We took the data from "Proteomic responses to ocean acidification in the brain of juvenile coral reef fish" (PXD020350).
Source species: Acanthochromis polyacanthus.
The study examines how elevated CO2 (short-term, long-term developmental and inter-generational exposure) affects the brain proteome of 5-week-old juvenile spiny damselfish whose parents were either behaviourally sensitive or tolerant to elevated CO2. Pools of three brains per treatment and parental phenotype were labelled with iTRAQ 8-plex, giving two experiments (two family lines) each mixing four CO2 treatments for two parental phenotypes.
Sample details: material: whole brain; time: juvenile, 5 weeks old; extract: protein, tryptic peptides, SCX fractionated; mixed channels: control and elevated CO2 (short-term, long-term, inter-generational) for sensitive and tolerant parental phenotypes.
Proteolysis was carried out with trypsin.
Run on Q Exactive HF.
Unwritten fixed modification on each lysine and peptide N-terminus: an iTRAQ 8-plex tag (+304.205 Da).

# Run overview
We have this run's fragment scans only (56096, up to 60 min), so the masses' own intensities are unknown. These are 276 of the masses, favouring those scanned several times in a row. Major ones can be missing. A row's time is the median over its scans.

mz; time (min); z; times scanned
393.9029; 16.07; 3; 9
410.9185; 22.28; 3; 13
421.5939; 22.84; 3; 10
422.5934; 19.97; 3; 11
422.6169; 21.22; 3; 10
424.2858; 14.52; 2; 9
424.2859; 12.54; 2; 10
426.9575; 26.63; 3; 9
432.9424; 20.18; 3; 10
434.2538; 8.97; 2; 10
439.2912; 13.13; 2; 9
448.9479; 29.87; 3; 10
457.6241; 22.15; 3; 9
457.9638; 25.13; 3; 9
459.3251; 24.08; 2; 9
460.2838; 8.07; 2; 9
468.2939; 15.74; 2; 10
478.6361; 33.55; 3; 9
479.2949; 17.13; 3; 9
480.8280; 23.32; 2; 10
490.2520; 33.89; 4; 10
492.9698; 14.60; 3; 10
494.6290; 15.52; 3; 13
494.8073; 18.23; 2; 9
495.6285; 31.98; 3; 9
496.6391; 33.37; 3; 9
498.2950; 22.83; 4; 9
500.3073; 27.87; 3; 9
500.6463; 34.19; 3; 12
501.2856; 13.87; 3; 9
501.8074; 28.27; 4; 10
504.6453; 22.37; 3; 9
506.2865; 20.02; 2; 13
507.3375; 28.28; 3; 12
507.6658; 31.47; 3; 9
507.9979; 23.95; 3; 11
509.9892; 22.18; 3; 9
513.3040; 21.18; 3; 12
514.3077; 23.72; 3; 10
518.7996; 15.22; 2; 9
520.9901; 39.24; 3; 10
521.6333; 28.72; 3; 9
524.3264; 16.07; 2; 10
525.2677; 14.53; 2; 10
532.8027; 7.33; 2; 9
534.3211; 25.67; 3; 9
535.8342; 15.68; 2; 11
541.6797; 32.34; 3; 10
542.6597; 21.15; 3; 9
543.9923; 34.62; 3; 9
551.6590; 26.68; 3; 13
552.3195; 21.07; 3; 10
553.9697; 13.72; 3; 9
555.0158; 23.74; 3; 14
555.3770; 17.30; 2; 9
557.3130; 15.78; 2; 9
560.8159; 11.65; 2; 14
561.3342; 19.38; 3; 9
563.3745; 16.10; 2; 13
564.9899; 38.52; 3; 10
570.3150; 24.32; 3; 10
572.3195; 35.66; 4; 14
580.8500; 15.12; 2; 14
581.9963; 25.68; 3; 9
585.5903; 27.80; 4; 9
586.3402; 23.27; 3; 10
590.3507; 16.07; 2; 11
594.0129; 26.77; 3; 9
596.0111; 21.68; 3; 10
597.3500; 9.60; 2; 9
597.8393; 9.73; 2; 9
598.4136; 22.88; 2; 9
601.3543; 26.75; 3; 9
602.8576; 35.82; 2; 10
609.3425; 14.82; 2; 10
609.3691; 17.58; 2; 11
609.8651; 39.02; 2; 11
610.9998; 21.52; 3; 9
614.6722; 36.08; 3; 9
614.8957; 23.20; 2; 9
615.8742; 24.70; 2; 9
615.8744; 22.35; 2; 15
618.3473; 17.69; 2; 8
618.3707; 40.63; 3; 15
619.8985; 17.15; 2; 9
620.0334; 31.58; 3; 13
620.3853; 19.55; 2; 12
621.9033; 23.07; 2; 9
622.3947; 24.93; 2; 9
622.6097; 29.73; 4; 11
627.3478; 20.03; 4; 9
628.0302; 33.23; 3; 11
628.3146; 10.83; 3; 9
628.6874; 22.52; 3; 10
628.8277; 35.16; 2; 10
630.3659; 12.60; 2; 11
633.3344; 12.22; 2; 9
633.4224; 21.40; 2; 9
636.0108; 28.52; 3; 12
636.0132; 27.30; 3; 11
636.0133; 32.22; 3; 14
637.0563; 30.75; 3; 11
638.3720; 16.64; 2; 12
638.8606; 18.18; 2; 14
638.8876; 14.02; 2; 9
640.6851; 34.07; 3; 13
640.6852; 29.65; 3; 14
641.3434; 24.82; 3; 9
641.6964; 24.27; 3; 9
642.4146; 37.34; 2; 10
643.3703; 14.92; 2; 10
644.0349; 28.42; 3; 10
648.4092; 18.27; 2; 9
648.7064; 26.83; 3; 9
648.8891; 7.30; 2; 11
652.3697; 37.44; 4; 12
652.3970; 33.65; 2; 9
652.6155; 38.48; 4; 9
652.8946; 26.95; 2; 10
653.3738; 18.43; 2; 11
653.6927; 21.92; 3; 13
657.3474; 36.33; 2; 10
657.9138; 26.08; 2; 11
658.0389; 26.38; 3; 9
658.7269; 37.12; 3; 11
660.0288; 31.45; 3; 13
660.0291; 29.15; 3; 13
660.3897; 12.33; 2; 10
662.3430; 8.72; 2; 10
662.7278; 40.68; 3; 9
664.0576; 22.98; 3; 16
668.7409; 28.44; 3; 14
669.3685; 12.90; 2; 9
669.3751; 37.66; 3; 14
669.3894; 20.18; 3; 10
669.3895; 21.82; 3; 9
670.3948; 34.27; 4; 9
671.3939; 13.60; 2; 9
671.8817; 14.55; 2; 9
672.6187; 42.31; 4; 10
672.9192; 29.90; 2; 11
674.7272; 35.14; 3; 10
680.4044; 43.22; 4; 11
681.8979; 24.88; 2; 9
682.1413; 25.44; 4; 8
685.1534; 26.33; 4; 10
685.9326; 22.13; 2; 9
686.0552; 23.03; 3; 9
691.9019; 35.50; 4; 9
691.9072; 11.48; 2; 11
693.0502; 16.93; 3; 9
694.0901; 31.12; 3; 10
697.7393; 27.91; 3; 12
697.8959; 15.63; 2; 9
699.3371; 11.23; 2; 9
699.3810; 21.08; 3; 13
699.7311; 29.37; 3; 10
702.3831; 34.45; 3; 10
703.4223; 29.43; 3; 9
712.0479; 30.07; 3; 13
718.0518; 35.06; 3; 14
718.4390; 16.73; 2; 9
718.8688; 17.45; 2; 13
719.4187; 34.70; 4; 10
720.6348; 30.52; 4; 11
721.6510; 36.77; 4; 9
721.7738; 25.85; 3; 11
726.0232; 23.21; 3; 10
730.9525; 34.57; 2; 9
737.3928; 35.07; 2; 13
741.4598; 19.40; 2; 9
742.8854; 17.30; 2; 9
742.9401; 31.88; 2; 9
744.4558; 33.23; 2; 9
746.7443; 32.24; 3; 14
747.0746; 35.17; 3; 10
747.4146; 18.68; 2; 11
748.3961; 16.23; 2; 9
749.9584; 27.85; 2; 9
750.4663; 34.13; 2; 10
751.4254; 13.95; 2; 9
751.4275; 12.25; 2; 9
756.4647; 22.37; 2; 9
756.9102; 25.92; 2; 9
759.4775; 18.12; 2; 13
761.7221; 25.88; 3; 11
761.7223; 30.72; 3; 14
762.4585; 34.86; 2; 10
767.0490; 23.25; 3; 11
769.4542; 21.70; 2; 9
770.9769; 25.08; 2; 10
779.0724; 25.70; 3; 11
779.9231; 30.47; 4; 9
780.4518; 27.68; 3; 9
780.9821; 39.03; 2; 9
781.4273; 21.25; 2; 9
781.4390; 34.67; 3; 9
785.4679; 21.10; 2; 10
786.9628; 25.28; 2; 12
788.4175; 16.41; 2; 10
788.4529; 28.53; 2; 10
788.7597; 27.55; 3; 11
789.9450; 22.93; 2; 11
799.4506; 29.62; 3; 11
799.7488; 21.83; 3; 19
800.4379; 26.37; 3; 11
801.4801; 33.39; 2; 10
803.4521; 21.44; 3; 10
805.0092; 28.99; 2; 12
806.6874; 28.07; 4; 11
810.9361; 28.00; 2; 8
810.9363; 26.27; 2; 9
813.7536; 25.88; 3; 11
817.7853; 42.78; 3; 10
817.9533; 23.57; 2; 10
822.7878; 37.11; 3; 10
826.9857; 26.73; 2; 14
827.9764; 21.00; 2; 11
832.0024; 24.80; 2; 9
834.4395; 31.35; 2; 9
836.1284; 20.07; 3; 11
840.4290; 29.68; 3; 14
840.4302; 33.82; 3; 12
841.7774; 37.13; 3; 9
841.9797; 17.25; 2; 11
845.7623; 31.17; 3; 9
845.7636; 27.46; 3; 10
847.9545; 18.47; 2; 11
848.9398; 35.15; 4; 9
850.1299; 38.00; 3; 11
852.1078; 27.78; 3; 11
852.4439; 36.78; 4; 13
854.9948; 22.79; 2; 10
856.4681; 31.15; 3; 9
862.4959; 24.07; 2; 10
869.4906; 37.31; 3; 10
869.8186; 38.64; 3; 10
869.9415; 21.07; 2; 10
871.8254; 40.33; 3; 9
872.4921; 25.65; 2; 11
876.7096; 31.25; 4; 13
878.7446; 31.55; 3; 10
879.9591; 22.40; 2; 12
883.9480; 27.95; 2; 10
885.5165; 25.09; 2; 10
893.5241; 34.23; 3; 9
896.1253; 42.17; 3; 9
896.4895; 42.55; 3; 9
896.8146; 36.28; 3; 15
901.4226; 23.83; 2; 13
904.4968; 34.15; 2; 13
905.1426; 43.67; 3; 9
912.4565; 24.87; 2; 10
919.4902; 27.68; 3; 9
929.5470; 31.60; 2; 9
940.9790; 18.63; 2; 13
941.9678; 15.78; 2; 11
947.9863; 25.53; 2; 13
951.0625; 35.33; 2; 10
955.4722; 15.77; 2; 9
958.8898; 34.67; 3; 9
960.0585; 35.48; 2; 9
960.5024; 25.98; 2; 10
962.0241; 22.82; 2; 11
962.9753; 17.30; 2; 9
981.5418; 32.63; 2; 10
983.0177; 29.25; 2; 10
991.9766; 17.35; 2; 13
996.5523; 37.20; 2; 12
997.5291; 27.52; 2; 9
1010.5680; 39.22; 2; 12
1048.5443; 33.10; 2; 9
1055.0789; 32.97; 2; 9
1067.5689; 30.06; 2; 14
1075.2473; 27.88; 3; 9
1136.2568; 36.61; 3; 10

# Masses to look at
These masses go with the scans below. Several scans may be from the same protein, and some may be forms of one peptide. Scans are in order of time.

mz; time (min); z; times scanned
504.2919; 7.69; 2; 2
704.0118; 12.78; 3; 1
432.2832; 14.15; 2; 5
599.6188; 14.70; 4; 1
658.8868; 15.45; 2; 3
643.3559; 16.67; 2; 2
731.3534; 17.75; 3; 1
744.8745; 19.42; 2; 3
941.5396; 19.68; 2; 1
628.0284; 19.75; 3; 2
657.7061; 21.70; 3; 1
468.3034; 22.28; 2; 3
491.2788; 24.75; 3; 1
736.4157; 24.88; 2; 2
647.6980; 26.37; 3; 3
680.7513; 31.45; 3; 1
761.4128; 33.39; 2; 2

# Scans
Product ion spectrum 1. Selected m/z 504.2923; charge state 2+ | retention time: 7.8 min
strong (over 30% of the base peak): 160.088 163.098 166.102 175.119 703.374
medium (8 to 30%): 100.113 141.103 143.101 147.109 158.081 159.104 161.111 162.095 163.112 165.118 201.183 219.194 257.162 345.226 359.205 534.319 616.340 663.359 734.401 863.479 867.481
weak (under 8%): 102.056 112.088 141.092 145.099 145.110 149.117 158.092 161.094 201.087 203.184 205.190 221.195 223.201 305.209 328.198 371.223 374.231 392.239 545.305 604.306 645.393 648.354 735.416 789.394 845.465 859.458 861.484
Peptide: SAAEAVR, probability 99%
From: MICOS complex subunit MIC60 (A0A3Q1G0K2)
Identified fragments:
  102.056 imm(E)
  112.088 imm(R-17)
  158.092 y1-17
  175.119 y1
  257.162 y2-17
  328.198 y3-17
  345.226 y3
  392.239 b1
  534.319 b3
  545.305 y5
  616.340 y6
  663.359 b4
  734.401 b5

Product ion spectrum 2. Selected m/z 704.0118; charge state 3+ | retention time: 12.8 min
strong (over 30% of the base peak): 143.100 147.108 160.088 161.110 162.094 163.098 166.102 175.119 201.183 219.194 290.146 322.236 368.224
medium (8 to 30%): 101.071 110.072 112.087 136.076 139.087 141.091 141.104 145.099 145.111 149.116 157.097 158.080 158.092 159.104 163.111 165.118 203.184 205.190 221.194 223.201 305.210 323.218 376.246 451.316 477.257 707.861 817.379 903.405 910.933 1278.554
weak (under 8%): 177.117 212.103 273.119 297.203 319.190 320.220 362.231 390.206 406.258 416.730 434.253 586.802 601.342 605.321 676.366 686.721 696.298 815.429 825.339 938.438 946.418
Peptide: GDQARPNEIEYQDDR, probability 90%
From: DNA (cytosine-5-)-methyltransferase (A0A3Q1F254)
Identified fragments:
  101.071 imm(Q)
  112.087 imm(R-17)
  136.076 imm(Y)
  158.092 y1-17
  175.119 y1
  273.119 y2-17
  290.146 y2
  305.210 cleaved tag
  362.231 b1
  416.730 b5(2+)
  477.257 b2
  586.802 b8(2+)
  605.321 b3
  676.366 b4
  696.298 y5
  707.861 b10(2+)
  815.429 b5-17
  817.379 y13(2+)
  825.339 y6
  910.933 b13(2+)
  938.438 y7
  1278.554 y10

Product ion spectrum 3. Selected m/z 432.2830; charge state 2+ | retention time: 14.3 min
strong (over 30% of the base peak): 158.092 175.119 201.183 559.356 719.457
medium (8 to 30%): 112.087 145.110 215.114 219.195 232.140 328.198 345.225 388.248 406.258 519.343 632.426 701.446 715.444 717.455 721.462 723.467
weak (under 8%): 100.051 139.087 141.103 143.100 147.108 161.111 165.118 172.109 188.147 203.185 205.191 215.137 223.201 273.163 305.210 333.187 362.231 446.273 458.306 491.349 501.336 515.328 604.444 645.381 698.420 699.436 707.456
Peptide: no reliable match

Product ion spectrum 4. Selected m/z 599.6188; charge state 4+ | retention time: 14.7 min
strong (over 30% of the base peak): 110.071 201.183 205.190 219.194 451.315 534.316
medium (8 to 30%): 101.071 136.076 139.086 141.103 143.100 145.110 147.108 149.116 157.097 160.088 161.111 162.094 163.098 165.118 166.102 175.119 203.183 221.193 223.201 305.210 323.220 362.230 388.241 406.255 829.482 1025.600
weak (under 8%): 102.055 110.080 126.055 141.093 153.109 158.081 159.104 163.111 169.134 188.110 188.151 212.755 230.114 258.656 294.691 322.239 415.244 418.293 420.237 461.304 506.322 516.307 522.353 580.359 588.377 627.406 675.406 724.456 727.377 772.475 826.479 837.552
Peptide: TQPPPKLPVGPSHK, probability 99%
From: NADH dehydrogenase [ubiquinone] 1 alpha subcomplex subunit 7 (A0A3Q1G1A6)
Identified fragments:
  101.071 imm(Q)
  110.071 imm(H)
  294.691 y2(2+)
  305.210 cleaved tag
  406.255 b1
  415.244 y5(2+)
  451.315 y1
  506.322 a2
  516.307 b2-18
  534.316 b2
  588.377 y2
  627.406 internal PPK
  675.406 y3
  829.482 y5
  837.552 internal PPPKL
  1025.600 y7

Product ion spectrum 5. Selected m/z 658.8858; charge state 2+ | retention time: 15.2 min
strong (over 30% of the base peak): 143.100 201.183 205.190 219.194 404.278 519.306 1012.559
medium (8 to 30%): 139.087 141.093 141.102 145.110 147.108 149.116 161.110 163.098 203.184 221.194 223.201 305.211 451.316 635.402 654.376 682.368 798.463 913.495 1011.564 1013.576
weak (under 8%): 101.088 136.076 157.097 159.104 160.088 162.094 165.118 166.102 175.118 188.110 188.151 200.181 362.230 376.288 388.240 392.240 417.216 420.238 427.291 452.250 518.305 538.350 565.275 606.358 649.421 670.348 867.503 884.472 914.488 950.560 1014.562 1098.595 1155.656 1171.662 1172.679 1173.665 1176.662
Peptide: unidentified

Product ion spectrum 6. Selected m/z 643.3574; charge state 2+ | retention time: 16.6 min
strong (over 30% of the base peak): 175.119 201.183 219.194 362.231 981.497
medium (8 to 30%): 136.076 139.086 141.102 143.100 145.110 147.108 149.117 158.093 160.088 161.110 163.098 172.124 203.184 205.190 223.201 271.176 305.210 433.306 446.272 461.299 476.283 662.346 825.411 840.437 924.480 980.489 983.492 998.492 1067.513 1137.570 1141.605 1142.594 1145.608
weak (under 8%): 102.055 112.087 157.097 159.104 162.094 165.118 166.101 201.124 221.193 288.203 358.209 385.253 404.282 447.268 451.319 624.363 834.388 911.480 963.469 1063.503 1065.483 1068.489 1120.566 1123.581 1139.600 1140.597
Peptide: GVYSEASLR, probability 99%
From: MICOS complex subunit MIC60 (A0A3Q1G0K2)
Identified fragments:
  102.055 imm(E)
  112.087 imm(R-17)
  136.076 imm(Y)
  158.093 y1-17
  175.119 y1
  271.176 y2-17
  288.203 y2
  305.210 cleaved tag
  358.209 y3-17
  362.231 b1
  433.306 a2
  446.272 y4
  461.299 b2
  624.363 b3
  662.346 y6
  825.411 y7
  840.437 b5
  911.480 b6
  924.480 y8
  980.489 b7-18
  998.492 b7

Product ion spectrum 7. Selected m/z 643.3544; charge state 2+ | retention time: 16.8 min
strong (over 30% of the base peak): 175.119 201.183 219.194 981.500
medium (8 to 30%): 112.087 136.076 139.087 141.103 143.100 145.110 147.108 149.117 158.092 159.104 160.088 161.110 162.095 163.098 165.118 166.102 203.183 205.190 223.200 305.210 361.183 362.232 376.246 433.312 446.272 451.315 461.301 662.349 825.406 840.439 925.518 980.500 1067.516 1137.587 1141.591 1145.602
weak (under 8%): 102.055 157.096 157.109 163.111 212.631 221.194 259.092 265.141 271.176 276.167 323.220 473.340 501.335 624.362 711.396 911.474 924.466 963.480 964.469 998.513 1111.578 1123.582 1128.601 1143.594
The same precursor as scan 6 and at about the same time. The peaks in common include that scan's b5, b6, b7, y1, y4, y6, y7 and y8.
Peptide: GVYSEASLR, probability 99%
From: MICOS complex subunit MIC60 (A0A3Q1G0K2)
Identified fragments:
  102.055 imm(E)
  112.087 imm(R-17)
  136.076 imm(Y)
  157.109 y1-18
  158.092 y1-17
  175.119 y1
  271.176 y2-17
  305.210 cleaved tag
  362.232 b1
  433.312 a2
  446.272 y4
  461.301 b2
  624.362 b3
  662.349 y6
  711.396 b4
  825.406 y7
  840.439 b5
  911.474 b6
  924.466 y8
  980.500 b7-18
  998.513 b7
  1111.578 b8

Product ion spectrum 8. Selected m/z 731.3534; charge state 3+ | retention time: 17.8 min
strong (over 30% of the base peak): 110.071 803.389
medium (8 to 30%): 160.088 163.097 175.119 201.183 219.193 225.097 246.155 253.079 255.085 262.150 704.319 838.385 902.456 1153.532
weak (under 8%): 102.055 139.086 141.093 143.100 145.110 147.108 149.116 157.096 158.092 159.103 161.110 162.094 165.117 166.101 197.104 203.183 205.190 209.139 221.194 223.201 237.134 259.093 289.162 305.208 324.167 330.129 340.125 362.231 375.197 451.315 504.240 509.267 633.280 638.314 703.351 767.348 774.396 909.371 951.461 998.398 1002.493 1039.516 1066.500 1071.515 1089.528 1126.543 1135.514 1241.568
Peptide: GM[Oxidation]EEAIDSHVVAEEEAR, probability 99%
From: MICOS complex subunit MIC60 (A0A3Q1G0K2)
Identified fragments:
  102.055 imm(E)
  110.071 imm(H)
  158.092 y1-17
  175.119 y1
  197.104 internal SH-28
  209.139 internal HV-28
  225.097 internal SH
  237.134 internal HV
  246.155 y2
  259.093 internal EE
  324.167 internal SHV
  330.129 internal EEA
  340.125 internal DSH
  362.231 b1
  375.197 y3
  504.240 y4
  509.267 b2
  633.280 y5
  638.314 b3
  703.351 b4-64
  704.319 y6
  767.348 b4
  774.396 b5-64
  803.389 y7
  838.385 b5
  902.456 y8
  951.461 b6
  1039.516 y9
  1066.500 b7
  1089.528 b8-64
  1126.543 y10
  1135.514 b8-18
  1153.532 b8
  1241.568 y11

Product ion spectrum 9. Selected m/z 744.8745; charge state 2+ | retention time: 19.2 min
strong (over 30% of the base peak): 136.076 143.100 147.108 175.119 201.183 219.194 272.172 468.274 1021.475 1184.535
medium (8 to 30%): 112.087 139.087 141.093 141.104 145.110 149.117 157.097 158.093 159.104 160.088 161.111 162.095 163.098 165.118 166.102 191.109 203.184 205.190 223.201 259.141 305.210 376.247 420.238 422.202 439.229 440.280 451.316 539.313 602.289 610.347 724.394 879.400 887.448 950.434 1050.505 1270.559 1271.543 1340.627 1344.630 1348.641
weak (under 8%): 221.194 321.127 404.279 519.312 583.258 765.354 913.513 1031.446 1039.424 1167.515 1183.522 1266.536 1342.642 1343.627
Peptide: YAANYYYTR, probability 99%
From: NADH dehydrogenase [ubiquinone] 1 alpha subcomplex subunit 7 (A0A3Q1G1A6)
Identified fragments:
  112.087 imm(R-17)
  136.076 imm(Y)
  158.093 y1-17
  175.119 y1
  259.141 y2-17
  305.210 cleaved tag
  422.202 y3-17
  439.229 y3
  440.280 a1
  468.274 b1
  539.313 b2
  602.289 y4
  610.347 b3
  724.394 b4
  765.354 y5
  879.400 y6
  887.448 b5
  950.434 y7
  1021.475 y8
  1050.505 b6

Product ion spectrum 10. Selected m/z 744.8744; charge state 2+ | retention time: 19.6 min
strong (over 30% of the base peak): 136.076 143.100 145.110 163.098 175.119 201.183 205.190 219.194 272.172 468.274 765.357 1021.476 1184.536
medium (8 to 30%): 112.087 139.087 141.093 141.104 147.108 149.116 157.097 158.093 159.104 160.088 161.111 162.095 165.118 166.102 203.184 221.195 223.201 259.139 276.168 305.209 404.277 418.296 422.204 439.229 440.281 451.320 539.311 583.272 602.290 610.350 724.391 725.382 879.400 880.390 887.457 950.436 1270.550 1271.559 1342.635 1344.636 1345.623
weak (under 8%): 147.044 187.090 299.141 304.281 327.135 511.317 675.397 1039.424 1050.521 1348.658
Same precursor as scan 9 and at about the same time. Recurring here: scan 9's b6, y1, y3, y4, y5, y6, y7 and y8.
Peptide: YAANYYYTR, probability 99%
From: NADH dehydrogenase [ubiquinone] 1 alpha subcomplex subunit 7 (A0A3Q1G1A6)
Identified fragments:
  112.087 imm(R-17)
  136.076 imm(Y)
  158.093 y1-17
  175.119 y1
  259.139 y2-17
  276.168 y2
  422.204 y3-17
  439.229 y3
  440.281 a1
  468.274 b1
  511.317 a2
  539.311 b2
  602.290 y4
  610.350 b3
  724.391 b4
  765.357 y5
  879.400 y6
  887.457 b5
  950.436 y7
  1021.476 y8
  1050.521 b6

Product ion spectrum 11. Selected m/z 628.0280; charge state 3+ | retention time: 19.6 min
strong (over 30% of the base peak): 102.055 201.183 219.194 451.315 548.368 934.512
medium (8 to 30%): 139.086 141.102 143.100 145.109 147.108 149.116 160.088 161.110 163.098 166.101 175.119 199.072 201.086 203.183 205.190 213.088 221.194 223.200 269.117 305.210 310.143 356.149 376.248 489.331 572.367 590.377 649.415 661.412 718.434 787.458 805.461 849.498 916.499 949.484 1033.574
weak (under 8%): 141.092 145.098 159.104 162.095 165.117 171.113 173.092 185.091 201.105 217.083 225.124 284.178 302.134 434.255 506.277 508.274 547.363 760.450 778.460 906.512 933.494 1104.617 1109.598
Peptide: ALTAGSEVAETPK, probability 99%
From: NADH dehydrogenase [ubiquinone] 1 alpha subcomplex subunit 7 (A0A3Q1G1A6)
Identified fragments:
  102.055 imm(E)
  171.113 internal VA
  173.092 internal TA
  199.072 internal SE-18
  201.086 internal AE
  217.083 internal SE
  302.134 internal AET
  305.210 cleaved tag
  376.248 b1
  451.315 y1
  489.331 b2
  548.368 y2
  572.367 b3-18
  590.377 b3
  649.415 y3
  661.412 b4
  718.434 b5
  760.450 y4-18
  778.460 y4
  787.458 b6-18
  805.461 b6
  849.498 y5
  906.512 a7
  916.499 b7-18
  934.512 b7
  1033.574 b8
  1104.617 b9

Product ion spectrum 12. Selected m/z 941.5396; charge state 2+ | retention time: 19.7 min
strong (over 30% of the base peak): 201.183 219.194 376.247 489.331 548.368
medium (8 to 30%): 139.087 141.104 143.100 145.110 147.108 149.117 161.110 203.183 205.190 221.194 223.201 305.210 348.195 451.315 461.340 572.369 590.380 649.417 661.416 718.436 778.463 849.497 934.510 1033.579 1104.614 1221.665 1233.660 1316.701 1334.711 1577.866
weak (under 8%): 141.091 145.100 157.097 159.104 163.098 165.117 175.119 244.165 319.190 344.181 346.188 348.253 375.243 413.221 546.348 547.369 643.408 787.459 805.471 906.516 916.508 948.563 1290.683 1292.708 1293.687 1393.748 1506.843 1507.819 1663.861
The same neutral mass as scan 11, in a different charge state and at about the same time. Shared peaks include that scan's b7, b8, b9, y1, y2, y3, y4 and y5.
Peptide: ALTAGSEVAETPK, probability 99%
From: NADH dehydrogenase [ubiquinone] 1 alpha subcomplex subunit 7 (A0A3Q1G1A6)
Identified fragments:
  305.210 cleaved tag
  348.253 a1
  376.247 b1
  451.315 y1
  461.340 a2
  489.331 b2
  548.368 y2
  572.369 b3-18
  590.380 b3
  643.408 b4-18
  649.417 y3
  661.416 b4
  718.436 b5
  778.463 y4
  787.459 b6-18
  805.471 b6
  849.497 y5
  906.516 a7
  916.508 b7-18
  934.510 b7
  948.563 y6
  1033.579 b8
  1104.614 b9
  1221.665 y9
  1233.660 b10
  1292.708 y10
  1316.701 b11-18
  1334.711 b11
  1393.748 y11
  1506.843 y12

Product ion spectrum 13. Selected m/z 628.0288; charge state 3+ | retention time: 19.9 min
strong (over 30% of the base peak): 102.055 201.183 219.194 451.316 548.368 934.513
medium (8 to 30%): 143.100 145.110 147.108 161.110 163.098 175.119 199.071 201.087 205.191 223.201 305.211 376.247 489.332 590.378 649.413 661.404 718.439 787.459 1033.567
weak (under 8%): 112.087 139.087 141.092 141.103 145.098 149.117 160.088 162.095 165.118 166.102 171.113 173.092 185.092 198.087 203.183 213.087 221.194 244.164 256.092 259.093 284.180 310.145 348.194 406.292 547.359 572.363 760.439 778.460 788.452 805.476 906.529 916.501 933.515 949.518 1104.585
The same neutral mass as scan 12, in a different charge state and at about the same time. Shared peaks include that scan's b5, b6, b7, b8, y1, y2, y3 and y4.
Peptide: ALTAGSEVAETPK, probability 99%
From: NADH dehydrogenase [ubiquinone] 1 alpha subcomplex subunit 7 (A0A3Q1G1A6)
Identified fragments:
  102.055 imm(E)
  171.113 internal VA
  173.092 internal TA
  201.087 internal AE
  305.211 cleaved tag
  376.247 b1
  451.316 y1
  489.332 b2
  548.368 y2
  572.363 b3-18
  590.378 b3
  649.413 y3
  718.439 b5
  760.439 y4-18
  778.460 y4
  787.459 b6-18
  805.476 b6
  916.501 b7-18
  934.513 b7
  1033.567 b8

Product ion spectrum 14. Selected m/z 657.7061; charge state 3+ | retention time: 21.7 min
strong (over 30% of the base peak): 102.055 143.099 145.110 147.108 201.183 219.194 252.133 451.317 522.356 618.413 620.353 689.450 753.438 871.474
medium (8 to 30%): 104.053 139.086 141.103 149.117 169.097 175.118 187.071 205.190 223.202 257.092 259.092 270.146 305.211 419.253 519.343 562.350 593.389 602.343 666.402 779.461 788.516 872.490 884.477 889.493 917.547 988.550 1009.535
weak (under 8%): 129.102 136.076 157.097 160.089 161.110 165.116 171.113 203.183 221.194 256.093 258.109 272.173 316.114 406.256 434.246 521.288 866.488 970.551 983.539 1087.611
Peptide: ESVPATVVMSSQK, probability 99%
From: NADH dehydrogenase [ubiquinone] 1 alpha subcomplex subunit 7 (A0A3Q1G1A6)
Identified fragments:
  102.055 imm(E)
  104.053 imm(M)
  252.133 internal PAT-18
  270.146 internal PAT
  305.211 cleaved tag
  406.256 a1
  434.246 b1
  451.317 y1
  521.288 b2
  562.350 y2-17
  602.343 b3-18
  620.353 b3
  666.402 y3
  753.438 y4
  871.474 b6-18
  884.477 y5
  889.493 b6
  970.551 b7-18
  983.539 y6
  988.550 b7
  1087.611 b8

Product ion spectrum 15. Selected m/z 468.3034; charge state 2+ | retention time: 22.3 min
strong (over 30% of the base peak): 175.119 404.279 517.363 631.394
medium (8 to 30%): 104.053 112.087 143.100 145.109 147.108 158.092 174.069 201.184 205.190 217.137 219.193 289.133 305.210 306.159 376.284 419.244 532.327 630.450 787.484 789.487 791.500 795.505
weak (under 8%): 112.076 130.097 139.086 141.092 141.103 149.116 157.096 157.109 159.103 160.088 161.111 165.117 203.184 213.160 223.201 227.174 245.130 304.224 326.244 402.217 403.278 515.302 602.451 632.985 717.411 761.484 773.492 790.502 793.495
Peptide: no confident match

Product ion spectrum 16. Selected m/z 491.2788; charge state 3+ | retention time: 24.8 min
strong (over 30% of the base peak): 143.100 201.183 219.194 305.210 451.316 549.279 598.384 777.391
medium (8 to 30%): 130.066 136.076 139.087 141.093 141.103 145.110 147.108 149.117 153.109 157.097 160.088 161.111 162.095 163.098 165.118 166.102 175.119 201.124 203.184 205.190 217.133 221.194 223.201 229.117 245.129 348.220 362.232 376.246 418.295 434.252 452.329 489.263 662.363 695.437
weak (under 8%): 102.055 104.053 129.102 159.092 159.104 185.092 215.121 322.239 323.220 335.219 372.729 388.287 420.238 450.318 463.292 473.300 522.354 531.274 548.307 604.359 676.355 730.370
Peptide: EDLDPFK, probability 98%
From: MICOS complex subunit MIC60 (A0A3Q1G0K2)
Identified fragments:
  102.055 imm(E)
  305.210 cleaved tag
  348.220 y3(2+)
  434.252 b1
  451.316 y1
  531.274 b2-18
  549.279 b2
  598.384 y2
  662.363 b3
  695.437 y3
  777.391 b4

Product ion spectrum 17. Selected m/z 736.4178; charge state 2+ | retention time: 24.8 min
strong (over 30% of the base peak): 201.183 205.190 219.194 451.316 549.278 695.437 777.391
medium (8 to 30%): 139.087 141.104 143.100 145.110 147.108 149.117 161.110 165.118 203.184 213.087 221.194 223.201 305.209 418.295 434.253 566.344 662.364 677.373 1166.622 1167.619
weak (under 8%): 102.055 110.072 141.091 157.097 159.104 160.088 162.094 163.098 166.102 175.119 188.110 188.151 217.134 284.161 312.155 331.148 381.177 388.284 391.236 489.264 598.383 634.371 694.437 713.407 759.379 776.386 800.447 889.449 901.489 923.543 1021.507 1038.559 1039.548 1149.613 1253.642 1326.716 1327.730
Same neutral mass as scan 16, in a different charge state and at about the same time. Shared peaks include that scan's b1, b2, b3, b4, y1, y2 and y3.
Peptide: EDLDPFK, probability 99%
From: MICOS complex subunit MIC60 (A0A3Q1G0K2)
Identified fragments:
  102.055 imm(E)
  305.209 cleaved tag
  434.253 b1
  451.316 y1
  549.278 b2
  598.383 y2
  634.371 a3
  662.364 b3
  695.437 y3
  759.379 b4-18
  777.391 b4
  923.543 y5
  1021.507 b6
  1038.559 y6

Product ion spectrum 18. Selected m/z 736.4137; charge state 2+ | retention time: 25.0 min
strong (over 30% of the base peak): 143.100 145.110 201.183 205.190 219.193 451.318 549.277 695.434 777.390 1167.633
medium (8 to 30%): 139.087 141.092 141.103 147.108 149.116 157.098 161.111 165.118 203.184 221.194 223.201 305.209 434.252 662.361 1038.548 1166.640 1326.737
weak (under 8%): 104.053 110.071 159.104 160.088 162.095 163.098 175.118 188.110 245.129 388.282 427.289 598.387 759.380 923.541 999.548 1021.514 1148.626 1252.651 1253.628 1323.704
Same neutral mass as scan 16, at another charge and at about the same time. The peaks in common include scan 16's b1, b2, b3, b4, y1, y2 and y3.
Peptide: EDLDPFK, probability 99%
From: MICOS complex subunit MIC60 (A0A3Q1G0K2)
Identified fragments:
  305.209 cleaved tag
  434.252 b1
  451.318 y1
  549.277 b2
  598.387 y2
  662.361 b3
  695.434 y3
  759.380 b4-18
  777.390 b4
  923.541 y5
  1021.514 b6

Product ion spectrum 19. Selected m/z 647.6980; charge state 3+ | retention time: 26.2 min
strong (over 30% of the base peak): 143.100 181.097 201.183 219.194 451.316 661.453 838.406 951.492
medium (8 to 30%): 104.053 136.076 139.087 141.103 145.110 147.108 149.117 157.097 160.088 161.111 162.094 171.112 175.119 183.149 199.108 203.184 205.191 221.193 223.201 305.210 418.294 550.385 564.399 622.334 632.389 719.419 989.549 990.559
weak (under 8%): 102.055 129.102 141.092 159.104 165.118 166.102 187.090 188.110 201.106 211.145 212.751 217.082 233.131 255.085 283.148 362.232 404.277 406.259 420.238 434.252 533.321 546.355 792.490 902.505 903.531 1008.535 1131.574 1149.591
Peptide: TTDTDLPTMPLK, probability 99%
From: MICOS complex subunit MIC60 (A0A3Q1G0K2)
Identified fragments:
  104.053 imm(M)
  305.210 cleaved tag
  406.259 b1
  451.316 y1
  564.399 y2
  622.334 b3
  661.453 y3
  792.490 y4
  838.406 b5
  951.492 b6
  1131.574 b8-18
  1149.591 b8

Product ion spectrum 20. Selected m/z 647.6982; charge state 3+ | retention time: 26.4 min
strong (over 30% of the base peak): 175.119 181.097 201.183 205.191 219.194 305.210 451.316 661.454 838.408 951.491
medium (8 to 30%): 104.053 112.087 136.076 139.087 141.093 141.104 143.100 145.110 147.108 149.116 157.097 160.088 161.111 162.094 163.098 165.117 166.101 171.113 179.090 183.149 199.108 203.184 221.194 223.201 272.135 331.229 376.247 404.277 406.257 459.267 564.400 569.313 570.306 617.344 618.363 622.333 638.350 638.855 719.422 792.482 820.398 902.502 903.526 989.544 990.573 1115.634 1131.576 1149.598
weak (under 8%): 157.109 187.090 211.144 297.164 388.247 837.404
Same precursor as scan 19 and at about the same time. Recurring here: scan 19's b1, b3, b5, b6, b8, y1, y2 and y3.
Peptide: TTDTDLPTMPLK, probability 99%
From: MICOS complex subunit MIC60 (A0A3Q1G0K2)
Identified fragments:
  104.053 imm(M)
  305.210 cleaved tag
  331.229 y3(2+)
  406.257 b1
  451.316 y1
  564.400 y2
  622.333 b3
  661.454 y3
  820.398 b5-18
  838.408 b5
  951.491 b6
  1131.576 b8-18
  1149.598 b8

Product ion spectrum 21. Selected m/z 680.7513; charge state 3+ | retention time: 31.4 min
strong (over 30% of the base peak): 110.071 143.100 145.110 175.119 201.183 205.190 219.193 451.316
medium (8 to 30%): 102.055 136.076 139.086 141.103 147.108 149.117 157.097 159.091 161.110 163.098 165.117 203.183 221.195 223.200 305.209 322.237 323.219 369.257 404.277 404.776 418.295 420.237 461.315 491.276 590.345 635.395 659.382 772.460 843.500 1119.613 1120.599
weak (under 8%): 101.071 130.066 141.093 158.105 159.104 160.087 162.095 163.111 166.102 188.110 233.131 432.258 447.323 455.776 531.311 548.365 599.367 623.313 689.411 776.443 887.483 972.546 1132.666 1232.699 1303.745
Peptide: KAIFEALQVASVR, probability 99%
From: DNA (cytosine-5-)-methyltransferase (A0A3Q1F254)
Identified fragments:
  101.071 imm(Q)
  102.055 imm(E)
  175.119 y1
  305.209 cleaved tag
  369.257 b1(2+)
  404.776 b2(2+)
  432.258 y4
  461.315 b3(2+)
  599.367 b5(2+)
  659.382 y6
  772.460 y7
  843.500 y8
  972.546 y9
  1119.613 y10
  1232.699 y11
  1303.745 y12

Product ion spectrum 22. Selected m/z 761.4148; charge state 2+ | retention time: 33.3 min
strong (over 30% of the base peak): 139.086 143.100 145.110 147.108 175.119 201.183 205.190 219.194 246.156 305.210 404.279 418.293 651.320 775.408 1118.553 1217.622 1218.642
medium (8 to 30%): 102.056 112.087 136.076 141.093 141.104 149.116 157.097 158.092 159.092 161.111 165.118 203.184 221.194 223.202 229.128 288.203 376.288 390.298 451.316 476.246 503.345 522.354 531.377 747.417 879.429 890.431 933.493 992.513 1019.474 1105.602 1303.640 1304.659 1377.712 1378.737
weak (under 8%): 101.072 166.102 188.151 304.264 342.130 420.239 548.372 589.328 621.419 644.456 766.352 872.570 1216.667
Peptide: VVEDWLTEAR, probability 99%
From: MICOS complex subunit MIC60 (A0A3Q1G0K2)
Identified fragments:
  102.056 imm(E)
  112.087 imm(R-17)
  158.092 y1-17
  159.092 imm(W)
  175.119 y1
  229.128 y2-17
  246.156 y2
  305.210 cleaved tag
  376.288 a1
  404.279 b1
  476.246 y4
  503.345 b2
  589.328 y5
  747.417 b4
  775.408 y6
  890.431 y7
  933.493 b5
  1019.474 y8
  1118.553 y9

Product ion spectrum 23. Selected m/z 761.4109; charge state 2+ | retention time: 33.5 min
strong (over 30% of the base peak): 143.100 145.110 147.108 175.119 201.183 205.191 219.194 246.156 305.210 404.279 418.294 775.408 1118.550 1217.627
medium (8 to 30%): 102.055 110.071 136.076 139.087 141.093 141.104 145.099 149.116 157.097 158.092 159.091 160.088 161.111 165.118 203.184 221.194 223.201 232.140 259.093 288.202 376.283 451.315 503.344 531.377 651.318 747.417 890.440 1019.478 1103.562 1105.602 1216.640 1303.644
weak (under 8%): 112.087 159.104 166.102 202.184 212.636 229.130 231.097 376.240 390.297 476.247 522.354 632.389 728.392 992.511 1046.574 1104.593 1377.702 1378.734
Same precursor as scan 22 and at about the same time. Shared peaks include that scan's b4, y1, y2, y4, y6, y7, y8 and y9.
Peptide: VVEDWLTEAR, probability 99%
From: MICOS complex subunit MIC60 (A0A3Q1G0K2)
Identified fragments:
  102.055 imm(E)
  112.087 imm(R-17)
  158.092 y1-17
  159.091 imm(W)
  175.119 y1
  229.130 y2-17
  246.156 y2
  305.210 cleaved tag
  376.283 a1
  404.279 b1
  476.247 y4
  503.344 b2
  632.389 b3
  747.417 b4
  775.408 y6
  890.440 y7
  1019.478 y8
  1046.574 b6
  1118.550 y9

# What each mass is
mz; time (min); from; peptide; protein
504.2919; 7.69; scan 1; SAAEAVR; MICOS complex subunit MIC60 (A0A3Q1G0K2)
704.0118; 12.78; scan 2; GDQARPNEIEYQDDR; DNA (cytosine-5-)-methyltransferase (A0A3Q1F254)
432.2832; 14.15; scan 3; unassigned; -
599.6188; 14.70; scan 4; TQPPPKLPVGPSHK; NADH dehydrogenase [ubiquinone] 1 alpha subcomplex subunit 7 (A0A3Q1G1A6)
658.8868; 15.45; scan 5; unassigned; -
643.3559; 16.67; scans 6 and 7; GVYSEASLR; MICOS complex subunit MIC60 (A0A3Q1G0K2)
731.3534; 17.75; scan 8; GM[Oxidation]EEAIDSHVVAEEEAR; MICOS complex subunit MIC60 (A0A3Q1G0K2)
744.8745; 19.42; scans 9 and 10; YAANYYYTR; NADH dehydrogenase [ubiquinone] 1 alpha subcomplex subunit 7 (A0A3Q1G1A6)
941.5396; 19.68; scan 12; ALTAGSEVAETPK; NADH dehydrogenase [ubiquinone] 1 alpha subcomplex subunit 7 (A0A3Q1G1A6)
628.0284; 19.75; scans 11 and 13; ALTAGSEVAETPK; NADH dehydrogenase [ubiquinone] 1 alpha subcomplex subunit 7 (A0A3Q1G1A6)
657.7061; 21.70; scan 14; ESVPATVVMSSQK; NADH dehydrogenase [ubiquinone] 1 alpha subcomplex subunit 7 (A0A3Q1G1A6)
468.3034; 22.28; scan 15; unassigned; -
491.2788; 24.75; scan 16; EDLDPFK; MICOS complex subunit MIC60 (A0A3Q1G0K2)
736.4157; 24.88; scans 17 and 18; EDLDPFK; MICOS complex subunit MIC60 (A0A3Q1G0K2)
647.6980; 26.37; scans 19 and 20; TTDTDLPTMPLK; MICOS complex subunit MIC60 (A0A3Q1G0K2)
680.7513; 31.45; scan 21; KAIFEALQVASVR; DNA (cytosine-5-)-methyltransferase (A0A3Q1F254)
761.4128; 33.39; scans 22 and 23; VVEDWLTEAR; MICOS complex subunit MIC60 (A0A3Q1G0K2)

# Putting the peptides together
- Scans 1, 6, 7, 8, 16, 17, 18, 19, 20, 22 and 23: 6 peptides of MICOS complex subunit MIC60 (A0A3Q1G0K2). These scans cover residues 557-573, 591-609, 633-641, 692-698 and 729-738 of its 765 residues.
- Scans 2 and 21: 2 peptides of DNA (cytosine-5-)-methyltransferase (A0A3Q1F254). These scans cover residues 209-223 and 302-314 of its 842 residues.
- Scans 4, 9, 10, 11, 12, 13 and 14: 4 peptides of NADH dehydrogenase [ubiquinone] 1 alpha subcomplex subunit 7 (A0A3Q1G1A6). These scans cover residues 35-57 and 62-87 of its 108 residues.